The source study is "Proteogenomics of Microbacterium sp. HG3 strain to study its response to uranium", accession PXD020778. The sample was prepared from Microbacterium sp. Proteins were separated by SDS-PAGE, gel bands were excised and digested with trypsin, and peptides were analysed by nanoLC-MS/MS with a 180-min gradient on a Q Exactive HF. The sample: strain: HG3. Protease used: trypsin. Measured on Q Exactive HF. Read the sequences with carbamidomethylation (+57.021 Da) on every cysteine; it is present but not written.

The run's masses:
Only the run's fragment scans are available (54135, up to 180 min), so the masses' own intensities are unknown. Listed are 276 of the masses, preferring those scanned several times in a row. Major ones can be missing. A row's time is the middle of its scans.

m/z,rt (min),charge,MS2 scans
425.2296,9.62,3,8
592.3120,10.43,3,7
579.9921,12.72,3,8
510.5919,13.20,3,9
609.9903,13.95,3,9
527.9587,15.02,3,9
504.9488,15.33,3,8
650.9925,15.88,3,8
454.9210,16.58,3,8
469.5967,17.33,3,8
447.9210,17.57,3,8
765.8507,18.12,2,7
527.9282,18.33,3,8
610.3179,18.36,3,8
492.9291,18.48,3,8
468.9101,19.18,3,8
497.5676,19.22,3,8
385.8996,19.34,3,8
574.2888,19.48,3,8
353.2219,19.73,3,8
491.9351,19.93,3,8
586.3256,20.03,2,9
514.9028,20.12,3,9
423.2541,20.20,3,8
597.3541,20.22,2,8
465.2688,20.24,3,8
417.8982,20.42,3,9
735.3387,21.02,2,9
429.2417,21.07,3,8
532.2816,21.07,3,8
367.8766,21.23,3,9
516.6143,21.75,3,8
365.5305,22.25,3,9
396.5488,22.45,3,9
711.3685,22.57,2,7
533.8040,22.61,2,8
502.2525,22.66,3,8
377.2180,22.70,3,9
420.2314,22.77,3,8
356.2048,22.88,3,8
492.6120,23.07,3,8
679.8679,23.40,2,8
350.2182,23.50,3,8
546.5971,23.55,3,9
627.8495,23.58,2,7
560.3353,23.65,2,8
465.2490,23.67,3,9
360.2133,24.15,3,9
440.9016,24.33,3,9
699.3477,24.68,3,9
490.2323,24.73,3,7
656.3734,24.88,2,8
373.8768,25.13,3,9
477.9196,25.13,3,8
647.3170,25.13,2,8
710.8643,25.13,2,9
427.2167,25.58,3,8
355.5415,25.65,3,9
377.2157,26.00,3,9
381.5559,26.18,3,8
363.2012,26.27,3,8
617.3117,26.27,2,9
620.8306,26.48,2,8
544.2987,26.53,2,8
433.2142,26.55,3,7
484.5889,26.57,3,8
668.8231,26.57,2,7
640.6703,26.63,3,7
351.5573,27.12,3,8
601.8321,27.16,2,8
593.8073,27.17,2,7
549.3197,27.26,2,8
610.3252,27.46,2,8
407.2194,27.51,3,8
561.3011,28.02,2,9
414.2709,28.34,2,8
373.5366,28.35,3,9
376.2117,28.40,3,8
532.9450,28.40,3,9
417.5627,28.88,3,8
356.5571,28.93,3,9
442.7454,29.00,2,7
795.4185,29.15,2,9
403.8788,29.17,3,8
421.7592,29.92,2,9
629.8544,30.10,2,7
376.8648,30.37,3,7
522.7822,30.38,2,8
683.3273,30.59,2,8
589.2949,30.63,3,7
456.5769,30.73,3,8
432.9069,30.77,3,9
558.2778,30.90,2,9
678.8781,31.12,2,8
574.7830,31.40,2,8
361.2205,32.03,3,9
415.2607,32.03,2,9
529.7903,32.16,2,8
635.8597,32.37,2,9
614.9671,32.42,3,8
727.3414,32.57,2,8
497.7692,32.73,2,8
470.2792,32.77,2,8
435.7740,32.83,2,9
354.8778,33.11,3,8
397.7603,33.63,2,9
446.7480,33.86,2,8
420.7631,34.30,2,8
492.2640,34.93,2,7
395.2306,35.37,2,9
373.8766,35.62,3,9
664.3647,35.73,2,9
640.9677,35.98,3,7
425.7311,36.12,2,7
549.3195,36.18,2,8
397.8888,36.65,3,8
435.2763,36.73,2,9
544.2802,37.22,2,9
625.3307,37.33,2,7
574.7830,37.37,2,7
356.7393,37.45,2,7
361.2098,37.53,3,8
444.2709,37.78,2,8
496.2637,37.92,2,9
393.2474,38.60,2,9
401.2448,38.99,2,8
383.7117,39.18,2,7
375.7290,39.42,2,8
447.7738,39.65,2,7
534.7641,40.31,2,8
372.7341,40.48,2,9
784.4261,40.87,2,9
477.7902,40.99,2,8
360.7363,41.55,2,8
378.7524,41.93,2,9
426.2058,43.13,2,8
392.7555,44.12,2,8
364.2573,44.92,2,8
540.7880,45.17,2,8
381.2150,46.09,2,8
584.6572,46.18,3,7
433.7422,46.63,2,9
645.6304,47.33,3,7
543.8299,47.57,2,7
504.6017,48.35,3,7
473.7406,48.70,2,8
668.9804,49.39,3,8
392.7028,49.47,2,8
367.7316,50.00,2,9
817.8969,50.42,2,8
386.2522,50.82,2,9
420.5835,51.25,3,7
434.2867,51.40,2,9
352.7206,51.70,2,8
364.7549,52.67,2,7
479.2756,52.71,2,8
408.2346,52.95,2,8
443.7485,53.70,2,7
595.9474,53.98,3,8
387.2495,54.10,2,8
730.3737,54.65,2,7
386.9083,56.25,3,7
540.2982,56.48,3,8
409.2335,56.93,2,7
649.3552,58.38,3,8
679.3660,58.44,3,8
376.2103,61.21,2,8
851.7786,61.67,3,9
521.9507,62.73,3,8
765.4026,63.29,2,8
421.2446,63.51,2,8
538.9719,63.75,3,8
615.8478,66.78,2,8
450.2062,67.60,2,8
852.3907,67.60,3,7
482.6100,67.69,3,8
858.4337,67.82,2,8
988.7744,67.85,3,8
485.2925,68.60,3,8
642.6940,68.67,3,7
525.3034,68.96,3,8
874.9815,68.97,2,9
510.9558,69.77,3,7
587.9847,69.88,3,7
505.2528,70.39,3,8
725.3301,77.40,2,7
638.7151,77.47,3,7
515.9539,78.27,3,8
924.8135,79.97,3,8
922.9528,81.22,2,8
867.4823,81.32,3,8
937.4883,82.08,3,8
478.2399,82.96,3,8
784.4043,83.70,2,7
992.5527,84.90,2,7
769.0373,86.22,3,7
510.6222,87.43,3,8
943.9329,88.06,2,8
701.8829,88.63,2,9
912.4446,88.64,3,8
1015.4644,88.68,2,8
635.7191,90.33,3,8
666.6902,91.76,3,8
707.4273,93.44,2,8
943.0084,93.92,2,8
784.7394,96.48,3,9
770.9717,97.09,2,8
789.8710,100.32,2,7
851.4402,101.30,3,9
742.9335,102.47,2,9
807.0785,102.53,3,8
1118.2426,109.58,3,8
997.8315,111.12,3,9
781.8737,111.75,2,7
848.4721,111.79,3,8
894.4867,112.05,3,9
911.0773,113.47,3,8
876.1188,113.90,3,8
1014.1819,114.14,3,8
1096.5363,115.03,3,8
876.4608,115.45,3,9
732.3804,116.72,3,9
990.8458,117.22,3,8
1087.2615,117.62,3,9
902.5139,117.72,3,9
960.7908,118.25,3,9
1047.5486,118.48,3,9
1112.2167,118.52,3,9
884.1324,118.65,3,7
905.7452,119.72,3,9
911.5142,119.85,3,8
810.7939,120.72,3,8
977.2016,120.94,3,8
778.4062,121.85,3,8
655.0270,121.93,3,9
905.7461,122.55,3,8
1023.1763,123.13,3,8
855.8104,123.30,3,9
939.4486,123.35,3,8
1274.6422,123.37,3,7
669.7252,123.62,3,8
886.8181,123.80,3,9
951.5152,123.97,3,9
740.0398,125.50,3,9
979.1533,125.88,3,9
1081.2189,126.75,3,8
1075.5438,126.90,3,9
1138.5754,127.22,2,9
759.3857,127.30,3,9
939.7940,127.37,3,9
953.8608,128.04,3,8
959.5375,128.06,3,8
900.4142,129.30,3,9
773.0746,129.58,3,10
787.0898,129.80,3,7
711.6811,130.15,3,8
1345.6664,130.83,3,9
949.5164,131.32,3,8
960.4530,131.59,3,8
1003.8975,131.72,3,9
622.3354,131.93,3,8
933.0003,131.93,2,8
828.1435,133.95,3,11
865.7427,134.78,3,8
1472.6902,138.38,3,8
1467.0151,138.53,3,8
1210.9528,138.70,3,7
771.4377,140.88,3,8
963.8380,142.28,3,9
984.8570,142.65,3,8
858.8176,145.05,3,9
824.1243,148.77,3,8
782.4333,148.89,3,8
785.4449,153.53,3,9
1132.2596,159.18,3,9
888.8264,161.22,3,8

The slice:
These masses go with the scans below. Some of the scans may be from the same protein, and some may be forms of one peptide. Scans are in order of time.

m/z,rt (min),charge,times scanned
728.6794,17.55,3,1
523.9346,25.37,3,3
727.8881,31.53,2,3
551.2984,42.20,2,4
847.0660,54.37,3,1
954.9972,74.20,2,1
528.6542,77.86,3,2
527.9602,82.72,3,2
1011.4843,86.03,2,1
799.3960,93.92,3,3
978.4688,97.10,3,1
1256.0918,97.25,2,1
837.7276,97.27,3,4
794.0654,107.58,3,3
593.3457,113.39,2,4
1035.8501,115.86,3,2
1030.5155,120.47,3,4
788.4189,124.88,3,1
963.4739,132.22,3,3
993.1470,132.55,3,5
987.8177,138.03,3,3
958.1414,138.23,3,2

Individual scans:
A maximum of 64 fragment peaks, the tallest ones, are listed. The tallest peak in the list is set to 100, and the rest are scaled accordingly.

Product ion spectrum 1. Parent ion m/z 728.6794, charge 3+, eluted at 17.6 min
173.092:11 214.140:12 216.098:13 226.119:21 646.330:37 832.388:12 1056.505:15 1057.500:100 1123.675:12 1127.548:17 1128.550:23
Match: KPSAGASQEAEAPQADCPELK
ID confidence: 60%
Other possibilities: none close
Fragment ions: 216.10 -> SQ internal, 226.12 -> PQ internal, 646.33 -> y_5, 832.39 -> y_7, 1056.51 -> b_11, 1057.50 -> y_9, 1127.55 -> b_12, 1128.55 -> y_10

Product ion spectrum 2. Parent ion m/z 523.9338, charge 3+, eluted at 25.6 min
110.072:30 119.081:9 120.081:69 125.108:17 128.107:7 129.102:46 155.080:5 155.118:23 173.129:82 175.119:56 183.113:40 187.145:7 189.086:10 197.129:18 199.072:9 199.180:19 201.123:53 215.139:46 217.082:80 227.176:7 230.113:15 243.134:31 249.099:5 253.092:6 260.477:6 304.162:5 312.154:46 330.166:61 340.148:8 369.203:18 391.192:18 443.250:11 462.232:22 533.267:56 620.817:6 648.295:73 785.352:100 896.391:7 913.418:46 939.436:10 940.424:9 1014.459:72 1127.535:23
Match: LSELLTQHDAASER
ID confidence: 99%
Other possibilities: none close
Fragment ions: 110.07 -> H immonium, 173.13 -> a_2, 175.12 -> y_1, 183.11 -> b_2-H2O, 187.15 -> LT-CO internal, 189.09 -> SE-CO internal, 197.13 -> LT-H2O internal, 199.07 -> SE-H2O internal, 199.18 -> LL-CO internal, 201.12 -> b_2, 215.14 -> LT internal, 217.08 -> SE internal, 227.18 -> LL internal, 230.11 -> TQ internal, 243.13 -> EL internal, 253.09 -> HD internal, 304.16 -> y_2, 312.15 -> b_3-H2O, 330.17 -> b_3, 391.19 -> y_3, 443.25 -> b_4, 462.23 -> y_4, 533.27 -> y_5, 620.82 -> y_11++, 648.30 -> y_6, 785.35 -> y_7, 896.39 -> y_8-NH3, 913.42 -> y_8, 1014.46 -> y_9, 1127.54 -> y_10

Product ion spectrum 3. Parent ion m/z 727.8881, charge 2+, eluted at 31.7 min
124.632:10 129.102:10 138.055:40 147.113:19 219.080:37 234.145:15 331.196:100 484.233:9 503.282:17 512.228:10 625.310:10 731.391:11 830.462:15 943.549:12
Match: AM[Oxidation]VGHLVLDATPSK
ID confidence: 99%
Other possibilities: none close
Fragment ions: 129.10 -> y_1-H2O, 147.11 -> y_1, 219.08 -> b_2, 234.15 -> y_2, 331.20 -> y_3, 484.23 -> a_5, 503.28 -> y_5, 512.23 -> b_5, 625.31 -> b_6, 731.39 -> y_7, 830.46 -> y_8, 943.55 -> y_9

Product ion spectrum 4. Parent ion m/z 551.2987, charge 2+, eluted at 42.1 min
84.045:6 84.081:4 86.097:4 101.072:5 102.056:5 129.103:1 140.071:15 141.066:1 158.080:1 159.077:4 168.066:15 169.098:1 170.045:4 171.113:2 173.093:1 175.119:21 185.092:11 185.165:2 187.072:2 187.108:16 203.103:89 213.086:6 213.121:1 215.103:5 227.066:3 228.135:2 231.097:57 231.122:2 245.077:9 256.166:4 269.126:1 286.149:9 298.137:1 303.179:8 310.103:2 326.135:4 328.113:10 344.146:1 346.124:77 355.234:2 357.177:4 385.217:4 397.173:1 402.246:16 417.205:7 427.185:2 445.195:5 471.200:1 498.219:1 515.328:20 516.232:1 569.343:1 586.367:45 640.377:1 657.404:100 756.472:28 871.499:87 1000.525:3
Match: TEDVAALVQR
ID confidence: 99%
Other possibilities: none close
Fragment ions: 84.05 -> E-H2O immonium, 86.10 -> L/I immonium, 101.07 -> Q immonium, 102.06 -> E immonium, 171.11 -> VA internal, 175.12 -> y_1, 187.11 -> DV-CO internal, 203.10 -> a_2, 213.09 -> b_2-H2O, 215.10 -> DV internal, 227.07 -> ED-H2O internal, 228.14 -> VQ internal, 231.10 -> b_2, 245.08 -> ED internal, 256.17 -> AAL internal, 286.15 -> y_2-NH3, 303.18 -> y_2, 326.14 -> EDV-H2O internal, 328.11 -> b_3-H2O, 344.15 -> EDV internal, 346.12 -> b_3, 355.23 -> VAAL internal, 357.18 -> DVAA internal, 385.22 -> y_3-NH3, 402.25 -> y_3, 427.19 -> b_4-H2O, 445.20 -> b_4, 498.22 -> b_5-H2O, 515.33 -> y_4, 516.23 -> b_5, 569.34 -> y_5-NH3, 586.37 -> y_5, 640.38 -> y_6-NH3, 657.40 -> y_6, 756.47 -> y_7, 871.50 -> y_8

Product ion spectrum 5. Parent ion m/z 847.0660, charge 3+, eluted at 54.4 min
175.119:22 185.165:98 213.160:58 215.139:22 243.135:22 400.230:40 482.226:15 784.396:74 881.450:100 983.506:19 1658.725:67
Match: LEEELARLDDETDEPPATDQRP
ID confidence: 60%
Other possibilities: none close
Fragment ions: 215.14 -> a_2, 243.14 -> b_2, 400.23 -> y_3, 482.23 -> PPATD internal, 784.40 -> y_7, 881.45 -> y_8

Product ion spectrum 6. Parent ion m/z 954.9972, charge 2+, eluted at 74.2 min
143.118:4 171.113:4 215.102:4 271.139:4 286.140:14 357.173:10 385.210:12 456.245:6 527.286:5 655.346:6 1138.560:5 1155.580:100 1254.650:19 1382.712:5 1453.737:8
Match: AVDVAAQVPIGTTSNYFR
ID confidence: 90%
Other possibilities: none close
Fragment ions: 143.12 -> a_2, 171.11 -> b_2, 215.10 -> VD internal, 271.14 -> AAQ internal, 286.14 -> b_3, 385.21 -> b_4, 456.25 -> b_5, 527.29 -> b_6, 655.35 -> b_7, 1138.56 -> y_10-NH3, 1155.58 -> y_10, 1254.65 -> y_11, 1382.71 -> y_12, 1453.74 -> y_13

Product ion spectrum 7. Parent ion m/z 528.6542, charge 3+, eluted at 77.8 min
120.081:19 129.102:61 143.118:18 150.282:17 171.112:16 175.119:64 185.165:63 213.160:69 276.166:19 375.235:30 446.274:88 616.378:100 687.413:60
Match: IVLLAGATSAAGLAVTR
ID confidence: 90%
Other possibilities: none close
Fragment ions: 143.12 -> GL-CO internal, 171.11 -> GL internal, 175.12 -> y_1, 185.17 -> a_2, 213.16 -> b_2, 276.17 -> y_2, 375.24 -> y_3, 446.27 -> y_4, 616.38 -> y_6, 687.41 -> y_7

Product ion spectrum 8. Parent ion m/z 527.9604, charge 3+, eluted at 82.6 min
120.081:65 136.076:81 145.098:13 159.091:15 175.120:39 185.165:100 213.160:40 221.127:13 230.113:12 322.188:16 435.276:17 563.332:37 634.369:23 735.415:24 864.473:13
Match: VILTGAYETAQLFR
ID confidence: 99%
Other possibilities: none close
Fragment ions: 120.08 -> F immonium, 136.08 -> Y immonium, 175.12 -> y_1, 185.17 -> a_2, 213.16 -> b_2, 230.11 -> TGA internal, 322.19 -> y_2, 435.28 -> y_3, 563.33 -> y_4, 634.37 -> y_5, 735.42 -> y_6, 864.47 -> y_7

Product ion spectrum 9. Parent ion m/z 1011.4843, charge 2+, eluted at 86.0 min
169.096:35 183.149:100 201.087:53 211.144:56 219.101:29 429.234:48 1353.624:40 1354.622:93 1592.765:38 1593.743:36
Match: LEDEGYDRFLDPAAPIEA as its M+1 isotope
ID confidence: 60%
Other possibilities: none close
Fragment ions: 201.09 -> y_2-H2O, 219.10 -> y_2, 429.23 -> y_4

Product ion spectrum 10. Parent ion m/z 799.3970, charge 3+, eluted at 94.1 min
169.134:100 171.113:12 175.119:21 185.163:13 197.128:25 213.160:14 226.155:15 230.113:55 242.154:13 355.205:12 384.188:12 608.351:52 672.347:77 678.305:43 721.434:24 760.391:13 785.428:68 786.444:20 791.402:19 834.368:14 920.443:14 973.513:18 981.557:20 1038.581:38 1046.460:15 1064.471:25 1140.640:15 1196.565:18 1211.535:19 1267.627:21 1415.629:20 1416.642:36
Match: EGSYFHLTEFFGPVLGIM[Oxidation]HAK
ID confidence: 90%
Other possibilities: none close
Fragment ions: 355.21 -> y_3, 608.35 -> y_6-CH4SO, 672.35 -> y_6, 721.43 -> y_7-CH4SO, 785.43 -> y_7, 834.37 -> b_7, 981.56 -> y_9, 1038.58 -> y_10, 1046.46 -> b_9-H2O, 1064.47 -> b_9, 1211.54 -> b_10, 1415.63 -> b_12

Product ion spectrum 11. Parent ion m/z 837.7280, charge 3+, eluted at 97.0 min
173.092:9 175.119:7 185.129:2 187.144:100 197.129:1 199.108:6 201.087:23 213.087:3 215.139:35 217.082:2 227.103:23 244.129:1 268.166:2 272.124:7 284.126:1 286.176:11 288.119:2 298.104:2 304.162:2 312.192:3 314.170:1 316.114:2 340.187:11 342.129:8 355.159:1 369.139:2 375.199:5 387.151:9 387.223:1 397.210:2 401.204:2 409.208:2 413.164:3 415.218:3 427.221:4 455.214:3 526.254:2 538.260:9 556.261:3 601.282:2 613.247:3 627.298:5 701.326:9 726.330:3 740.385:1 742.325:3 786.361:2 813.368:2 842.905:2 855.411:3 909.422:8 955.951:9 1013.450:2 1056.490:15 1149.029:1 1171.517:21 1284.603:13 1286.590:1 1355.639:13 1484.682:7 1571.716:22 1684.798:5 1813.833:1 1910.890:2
Match: TIAEADPEISEAIDFAHYYAER
ID confidence: 99%
Other possibilities: none close
Fragment ions: 173.09 -> AE-CO internal, 175.12 -> y_1, 185.13 -> IA internal, 187.14 -> a_2, 197.13 -> b_2-H2O, 199.11 -> PE-CO internal, 201.09 -> AE internal, 213.09 -> DP internal, 215.14 -> b_2, 217.08 -> SE internal, 227.10 -> PE internal, 268.17 -> b_3-H2O, 272.12 -> AEA internal, 284.13 -> ADP internal, 286.18 -> b_3, 288.12 -> SEA internal, 298.10 -> EAD-H2O internal, 304.16 -> y_2, 314.17 -> IAE internal, 316.11 -> EAD internal, 340.19 -> PEI internal, 342.13 -> DPE internal, 375.20 -> y_3, 387.15 -> AEAD internal, 387.22 -> a_4, 397.21 -> b_4-H2O, 401.20 -> ISEA internal, 413.16 -> EADP internal, 415.22 -> b_4, 427.22 -> PEIS internal, 455.21 -> y_7++, 538.26 -> y_4, 556.26 -> PEISE internal, 601.28 -> b_6, 627.30 -> PEISEA internal, 701.33 -> y_5, 786.36 -> y_13++, 842.91 -> y_14++, 909.42 -> y_7, 955.95 -> y_16++, 1056.49 -> y_8, 1149.03 -> y_20++, 1171.52 -> y_9, 1284.60 -> y_10, 1355.64 -> y_11, 1484.68 -> y_12, 1571.72 -> y_13, 1684.80 -> y_14, 1813.83 -> y_15, 1910.89 -> y_16

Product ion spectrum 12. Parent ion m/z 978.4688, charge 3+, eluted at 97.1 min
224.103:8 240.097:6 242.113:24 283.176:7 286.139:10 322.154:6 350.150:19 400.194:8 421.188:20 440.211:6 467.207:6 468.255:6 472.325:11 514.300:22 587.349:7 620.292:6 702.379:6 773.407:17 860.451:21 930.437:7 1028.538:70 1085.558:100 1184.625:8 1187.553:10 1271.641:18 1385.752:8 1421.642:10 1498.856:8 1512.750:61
Match: YWAAQGGPVEQYAPGSWGPASADDLLAR
ID confidence: 99%
Other possibilities: none close
Fragment ions: 224.10 -> PGS-H2O internal, 242.11 -> PGS internal, 322.15 -> a_2, 350.15 -> b_2, 421.19 -> b_3, 472.33 -> y_4, 587.35 -> y_5, 620.29 -> b_5, 702.38 -> y_6, 773.41 -> y_7, 860.45 -> y_8, 930.44 -> b_9, 1028.54 -> y_10, 1085.56 -> y_11, 1187.55 -> b_11, 1271.64 -> y_12, 1421.64 -> b_13, 1512.75 -> y_15

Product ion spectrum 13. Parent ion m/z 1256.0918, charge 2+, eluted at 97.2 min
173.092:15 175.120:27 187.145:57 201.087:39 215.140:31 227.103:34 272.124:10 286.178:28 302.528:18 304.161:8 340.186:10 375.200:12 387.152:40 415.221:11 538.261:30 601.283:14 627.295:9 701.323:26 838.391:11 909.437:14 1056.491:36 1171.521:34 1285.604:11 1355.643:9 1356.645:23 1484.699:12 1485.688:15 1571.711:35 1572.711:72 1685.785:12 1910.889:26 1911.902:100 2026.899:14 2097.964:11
Same neutral mass as scan 11, at another charge and at about the same time. The peaks in common include that scan's y_5, y_7, y_8, y_9, y_11, y_12, y_13 and y_16.
Match: TIAEADPEISEAIDFAHYYAER
ID confidence: 99%
Other possibilities: none close
Fragment ions: 173.09 -> AE-CO internal, 175.12 -> y_1, 187.15 -> a_2, 201.09 -> AE internal, 215.14 -> b_2, 227.10 -> PE internal, 272.12 -> AEA internal, 286.18 -> b_3, 304.16 -> y_2, 340.19 -> PEI internal, 375.20 -> y_3, 387.15 -> AEAD internal, 415.22 -> b_4, 538.26 -> y_4, 601.28 -> b_6, 701.32 -> y_5, 838.39 -> y_6, 909.44 -> y_7, 1056.49 -> y_8, 1171.52 -> y_9, 1355.64 -> y_11, 1484.70 -> y_12, 1571.71 -> y_13, 1910.89 -> y_16

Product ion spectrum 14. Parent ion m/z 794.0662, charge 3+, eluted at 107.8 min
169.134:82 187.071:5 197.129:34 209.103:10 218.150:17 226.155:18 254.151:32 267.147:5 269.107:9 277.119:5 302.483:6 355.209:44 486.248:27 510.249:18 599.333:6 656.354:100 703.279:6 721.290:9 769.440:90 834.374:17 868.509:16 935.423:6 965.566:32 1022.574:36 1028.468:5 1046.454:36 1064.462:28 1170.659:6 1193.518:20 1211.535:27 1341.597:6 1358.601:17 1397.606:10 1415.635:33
Compared with scan 10, the neutral mass is about 15.99 Da lighter. Recurring here: scan 10's b_7, b_9, b_10, b_12 and y_3. Shifted by that mass: that scan's y_6 to 656.35, y_7 to 769.44, y_9 to 965.57, y_10 to 1022.57.
Match: EGSYFHLTEFFGPVLGIMHAK
ID confidence: 99%
Other possibilities: none close
Fragment ions: 169.13 -> PV-CO internal, 187.07 -> b_2, 197.13 -> PV internal, 209.10 -> HA internal, 218.15 -> y_2, 254.15 -> GPV internal, 269.11 -> MH internal, 277.12 -> EF internal, 355.21 -> y_3, 486.25 -> y_4, 599.33 -> y_5, 656.35 -> y_6, 703.28 -> b_6-H2O, 721.29 -> b_6, 769.44 -> y_7, 834.37 -> b_7, 868.51 -> y_8, 935.42 -> b_8, 965.57 -> y_9, 1022.57 -> y_10, 1046.45 -> b_9-H2O, 1064.46 -> b_9, 1193.52 -> b_10-H2O, 1211.54 -> b_10, 1358.60 -> b_11, 1397.61 -> b_12-H2O, 1415.64 -> b_12

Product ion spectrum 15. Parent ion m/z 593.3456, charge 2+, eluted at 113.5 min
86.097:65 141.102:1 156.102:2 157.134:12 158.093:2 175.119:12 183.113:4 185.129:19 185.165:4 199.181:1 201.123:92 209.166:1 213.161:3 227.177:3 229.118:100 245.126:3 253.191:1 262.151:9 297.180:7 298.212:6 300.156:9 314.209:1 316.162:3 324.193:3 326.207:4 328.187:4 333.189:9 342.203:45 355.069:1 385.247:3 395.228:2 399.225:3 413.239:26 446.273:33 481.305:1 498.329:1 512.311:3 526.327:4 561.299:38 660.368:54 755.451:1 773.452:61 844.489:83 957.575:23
Match: DLLALVDLASR
ID confidence: 99%
Other possibilities: none close
Fragment ions: 86.10 -> L/I immonium, 157.13 -> LA-CO internal, 158.09 -> y_1-NH3, 175.12 -> y_1, 185.13 -> LA internal, 185.17 -> LV-CO internal, 199.18 -> LL-CO internal, 201.12 -> a_2, 213.16 -> LV internal, 227.18 -> LL internal, 229.12 -> b_2, 245.13 -> y_2-NH3, 262.15 -> y_2, 298.21 -> LLA internal, 300.16 -> DLA internal, 314.21 -> a_3, 316.16 -> y_3-NH3, 324.19 -> b_3-H2O, 328.19 -> LVD internal, 333.19 -> y_3, 342.20 -> b_3, 385.25 -> a_4, 395.23 -> b_4-H2O, 399.23 -> ALVD internal, 413.24 -> b_4, 446.27 -> y_4, 498.33 -> a_5, 526.33 -> b_5, 561.30 -> y_5, 660.37 -> y_6, 773.45 -> y_7, 844.49 -> y_8, 957.58 -> y_9

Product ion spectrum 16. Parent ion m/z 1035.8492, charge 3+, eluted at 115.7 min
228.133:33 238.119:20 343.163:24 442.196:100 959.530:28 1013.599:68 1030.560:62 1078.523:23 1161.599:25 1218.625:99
Match: GVADPTGADPLVEYEM[Oxidation]LLGMATGQAEAVRK
ID confidence: 60%
Other possibilities: none close
Fragment ions: 228.13 -> b_3, 343.16 -> b_4, 442.20 -> PTGAD internal, 959.53 -> y_9, 1030.56 -> y_10, 1161.60 -> y_11, 1218.63 -> y_12

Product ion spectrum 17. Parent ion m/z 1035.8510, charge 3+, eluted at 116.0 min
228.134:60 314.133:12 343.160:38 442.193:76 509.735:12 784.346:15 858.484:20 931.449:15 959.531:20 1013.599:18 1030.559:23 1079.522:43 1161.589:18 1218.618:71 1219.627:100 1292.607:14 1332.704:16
Match: GVADPTGADPLVEYEM[Oxidation]LLGMATGQAEAVRK
ID confidence: 85%
Other possibilities: none close
Fragment ions: 228.13 -> b_3, 314.13 -> DPT internal, 343.16 -> b_4, 442.19 -> PTGAD internal, 784.35 -> b_9, 858.48 -> y_8, 959.53 -> y_9, 1030.56 -> y_10, 1161.59 -> y_11, 1218.62 -> y_12, 1219.63 -> y_12 13C

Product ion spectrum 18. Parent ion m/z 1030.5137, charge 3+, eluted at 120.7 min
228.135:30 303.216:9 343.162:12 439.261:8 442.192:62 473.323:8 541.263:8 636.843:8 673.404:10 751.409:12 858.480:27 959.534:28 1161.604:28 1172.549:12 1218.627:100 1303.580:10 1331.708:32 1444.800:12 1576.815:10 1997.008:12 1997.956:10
Relative to scan 17, the neutral mass is about 16.01 Da lighter. Shared peaks include scan 17's b_3, b_4, y_8, y_9, y_11 and y_12.
Match: GVADPTGADPLVEYEMLLGMATGQAEAVRK
ID confidence: 90%
Other possibilities: none close
Fragment ions: 228.14 -> b_3, 303.22 -> y_2, 343.16 -> b_4, 439.26 -> PLVE internal, 442.19 -> PTGAD internal, 473.32 -> y_4, 541.26 -> b_6, 673.40 -> y_6, 858.48 -> y_8, 959.53 -> y_9, 1161.60 -> y_11, 1218.63 -> y_12, 1331.71 -> y_13, 1444.80 -> y_14, 1997.01 -> y_18

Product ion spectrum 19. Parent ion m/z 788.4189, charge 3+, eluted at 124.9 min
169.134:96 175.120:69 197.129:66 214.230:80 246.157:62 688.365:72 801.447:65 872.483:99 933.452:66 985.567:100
Match: AFVNEYSGLEAPVLALDDLVAR as its M+1 isotope
ID confidence: 90%
Other possibilities: none close
Fragment ions: 169.13 -> PV-CO internal, 175.12 -> y_1, 197.13 -> PV internal, 246.16 -> y_2, 688.37 -> y_6, 801.45 -> y_7, 872.48 -> y_8, 985.57 -> y_9

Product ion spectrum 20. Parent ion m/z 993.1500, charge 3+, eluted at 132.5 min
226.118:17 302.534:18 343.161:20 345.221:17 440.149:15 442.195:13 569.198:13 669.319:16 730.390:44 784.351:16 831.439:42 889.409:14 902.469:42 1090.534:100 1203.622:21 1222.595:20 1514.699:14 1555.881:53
Compared with scan 17, this peptide measures about 128.10 Da lighter. Recurring here: scan 17's b_4 and b_9. Shifted by that mass: scan 17's y_8 to 730.39 (y_7 here), y_9 to 831.44 (y_8 here), y_10 to 902.47 (y_9 here), y_12 to 1090.53 (y_11 here).
Match: GVADPTGADPLVEYEM[Oxidation]LLGMATGQAEAVR
ID confidence: 90%
Other possibilities: none close
Fragment ions: 343.16 -> b_4, 345.22 -> y_3, 440.15 -> YEM[Oxidation] internal, 442.20 -> PTGAD internal, 669.32 -> b_8, 730.39 -> y_7, 784.35 -> b_9, 831.44 -> y_8, 902.47 -> y_9, 1090.53 -> y_11, 1203.62 -> y_12, 1222.60 -> b_13, 1514.70 -> b_15

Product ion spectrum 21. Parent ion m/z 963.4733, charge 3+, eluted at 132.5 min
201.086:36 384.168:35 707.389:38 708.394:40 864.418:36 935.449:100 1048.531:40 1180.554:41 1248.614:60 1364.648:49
Match: HVM[Oxidation]PLIQDDDLAYLAELADEMSAAIK
ID confidence: 90%
Other possibilities: none close
Fragment ions: 201.09 -> AE internal, 384.17 -> b_3, 707.39 -> b_6, 864.42 -> y_8, 935.45 -> y_9, 1048.53 -> y_10, 1248.61 -> y_12, 1364.65 -> b_12

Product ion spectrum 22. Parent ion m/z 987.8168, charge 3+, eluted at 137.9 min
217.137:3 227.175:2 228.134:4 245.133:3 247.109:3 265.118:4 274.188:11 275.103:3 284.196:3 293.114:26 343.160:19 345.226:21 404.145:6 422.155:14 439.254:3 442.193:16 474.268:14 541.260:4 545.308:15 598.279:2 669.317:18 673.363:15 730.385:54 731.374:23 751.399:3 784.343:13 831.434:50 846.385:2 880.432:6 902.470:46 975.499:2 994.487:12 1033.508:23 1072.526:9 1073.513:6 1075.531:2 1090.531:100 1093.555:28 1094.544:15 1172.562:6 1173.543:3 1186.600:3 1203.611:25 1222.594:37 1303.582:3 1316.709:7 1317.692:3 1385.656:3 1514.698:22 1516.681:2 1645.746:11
Against scan 20, the neutral mass is about 16.00 Da lighter. Shared peaks include scan 20's b_13, b_15, y_3, y_7, y_8, y_9, y_11 and y_12.
Match: GVADPTGADPLVEYEMLLGMATGQAEAVR
ID confidence: 99%
Other possibilities: none close
Fragment ions: 217.14 -> ML-CO internal, 227.18 -> LL internal, 228.13 -> b_3, 245.13 -> ML internal, 265.12 -> EY-CO internal, 274.19 -> y_2, 275.10 -> EY-H2O internal, 284.20 -> LLG internal, 293.11 -> EY internal, 343.16 -> b_4, 345.23 -> y_3, 404.15 -> EYE-H2O internal, 422.16 -> EYE internal, 439.25 -> PLVE internal, 442.19 -> PTGAD internal, 474.27 -> y_4, 541.26 -> b_6, 545.31 -> y_5, 598.28 -> b_7, 669.32 -> b_8, 673.36 -> y_6, 730.39 -> y_7, 784.34 -> b_9, 831.43 -> y_8, 902.47 -> y_9, 994.49 -> b_11, 1033.51 -> y_10, 1072.53 -> y_11-H2O, 1073.51 -> y_11-NH3, 1075.53 -> b_12-H2O, 1090.53 -> y_11, 1093.56 -> b_12, 1186.60 -> y_12-NH3, 1203.61 -> y_12, 1222.59 -> b_13, 1316.71 -> y_13, 1385.66 -> b_14, 1514.70 -> b_15, 1645.75 -> b_16

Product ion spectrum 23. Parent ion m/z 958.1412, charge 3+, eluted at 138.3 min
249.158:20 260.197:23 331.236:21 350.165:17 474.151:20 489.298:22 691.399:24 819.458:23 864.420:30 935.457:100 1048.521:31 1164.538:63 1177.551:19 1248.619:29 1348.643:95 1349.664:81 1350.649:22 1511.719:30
Against scan 21, this peptide measures about 16.00 Da lighter. Shared peaks include that scan's y_8, y_9, y_10 and y_12. Shifted by that mass: scan 21's b_6 to 691.40, b_12 to 1348.64.
Match: HVMPLIQDDDLAYLAELADEMSAAIK
ID confidence: 90%
Other possibilities: none close
Fragment ions: 260.20 -> y_2, 331.24 -> y_3, 350.17 -> b_3-H2O, 474.15 -> QDDD internal, 489.30 -> y_5, 691.40 -> b_6, 819.46 -> b_7, 864.42 -> y_8, 935.46 -> y_9, 1048.52 -> y_10, 1164.54 -> b_10, 1248.62 -> y_12, 1348.64 -> b_12, 1511.72 -> b_13

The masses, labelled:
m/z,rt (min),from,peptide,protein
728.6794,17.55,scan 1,KPSAGASQEAEAPQADCPELK (uncertain),-
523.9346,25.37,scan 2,LSELLTQHDAASER,-
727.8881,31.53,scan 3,AM[Oxidation]VGHLVLDATPSK,L-glutamate gamma-semialdehyde dehydrogenase (A0AAD3ZZ11)
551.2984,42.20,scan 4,TEDVAALVQR,L-glutamate gamma-semialdehyde dehydrogenase (A0AAD3ZZ11)
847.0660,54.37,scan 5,LEEELARLDDETDEPPATDQRP (uncertain),-
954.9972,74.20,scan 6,AVDVAAQVPIGTTSNYFR,-
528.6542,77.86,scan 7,IVLLAGATSAAGLAVTR,-
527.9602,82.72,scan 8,VILTGAYETAQLFR,L-glutamate gamma-semialdehyde dehydrogenase (A0AAD3ZZ11)
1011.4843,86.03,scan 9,LEDEGYDRFLDPAAPIEA as its M+1 isotope (uncertain),-
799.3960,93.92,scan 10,EGSYFHLTEFFGPVLGIM[Oxidation]HAK,L-glutamate gamma-semialdehyde dehydrogenase (A0AAD3ZZ11)
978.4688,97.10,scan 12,YWAAQGGPVEQYAPGSWGPASADDLLAR,-
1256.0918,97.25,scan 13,TIAEADPEISEAIDFAHYYAER,L-glutamate gamma-semialdehyde dehydrogenase (A0AAD3ZZ11)
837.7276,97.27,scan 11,TIAEADPEISEAIDFAHYYAER,L-glutamate gamma-semialdehyde dehydrogenase (A0AAD3ZZ11)
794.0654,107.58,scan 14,EGSYFHLTEFFGPVLGIMHAK,L-glutamate gamma-semialdehyde dehydrogenase (A0AAD3ZZ11)
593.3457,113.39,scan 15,DLLALVDLASR,L-glutamate gamma-semialdehyde dehydrogenase (A0AAD3ZZ11)
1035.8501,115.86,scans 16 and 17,GVADPTGADPLVEYEM[Oxidation]LLGMATGQAEAVRK,L-glutamate gamma-semialdehyde dehydrogenase (A0AAD3ZZ11)
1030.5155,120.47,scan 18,GVADPTGADPLVEYEMLLGMATGQAEAVRK,L-glutamate gamma-semialdehyde dehydrogenase (A0AAD3ZZ11)
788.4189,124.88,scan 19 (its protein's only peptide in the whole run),AFVNEYSGLEAPVLALDDLVAR as its M+1 isotope,Uncharacterized protein (A0AAJ5VBJ3) (rests on one peptide)
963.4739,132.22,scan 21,HVM[Oxidation]PLIQDDDLAYLAELADEMSAAIK,-
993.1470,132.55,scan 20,GVADPTGADPLVEYEM[Oxidation]LLGMATGQAEAVR,L-glutamate gamma-semialdehyde dehydrogenase (A0AAD3ZZ11)
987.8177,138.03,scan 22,GVADPTGADPLVEYEMLLGMATGQAEAVR,L-glutamate gamma-semialdehyde dehydrogenase (A0AAD3ZZ11)
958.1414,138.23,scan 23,HVMPLIQDDDLAYLAELADEMSAAIK,-

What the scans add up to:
- Scans 3, 4, 8, 10, 11, 13, 14, 15, 17, 18, 20 and 22: 8 peptides of L-glutamate gamma-semialdehyde dehydrogenase (F6W70_01005, A0AAD3ZZ11, Microbacterium maritypicum). These scans cover residues 12-21, 114-127, 362-391, 581-602, 674-684, 699-712 and 846-866 of its 1156 residues. Scan 16 may belong here too.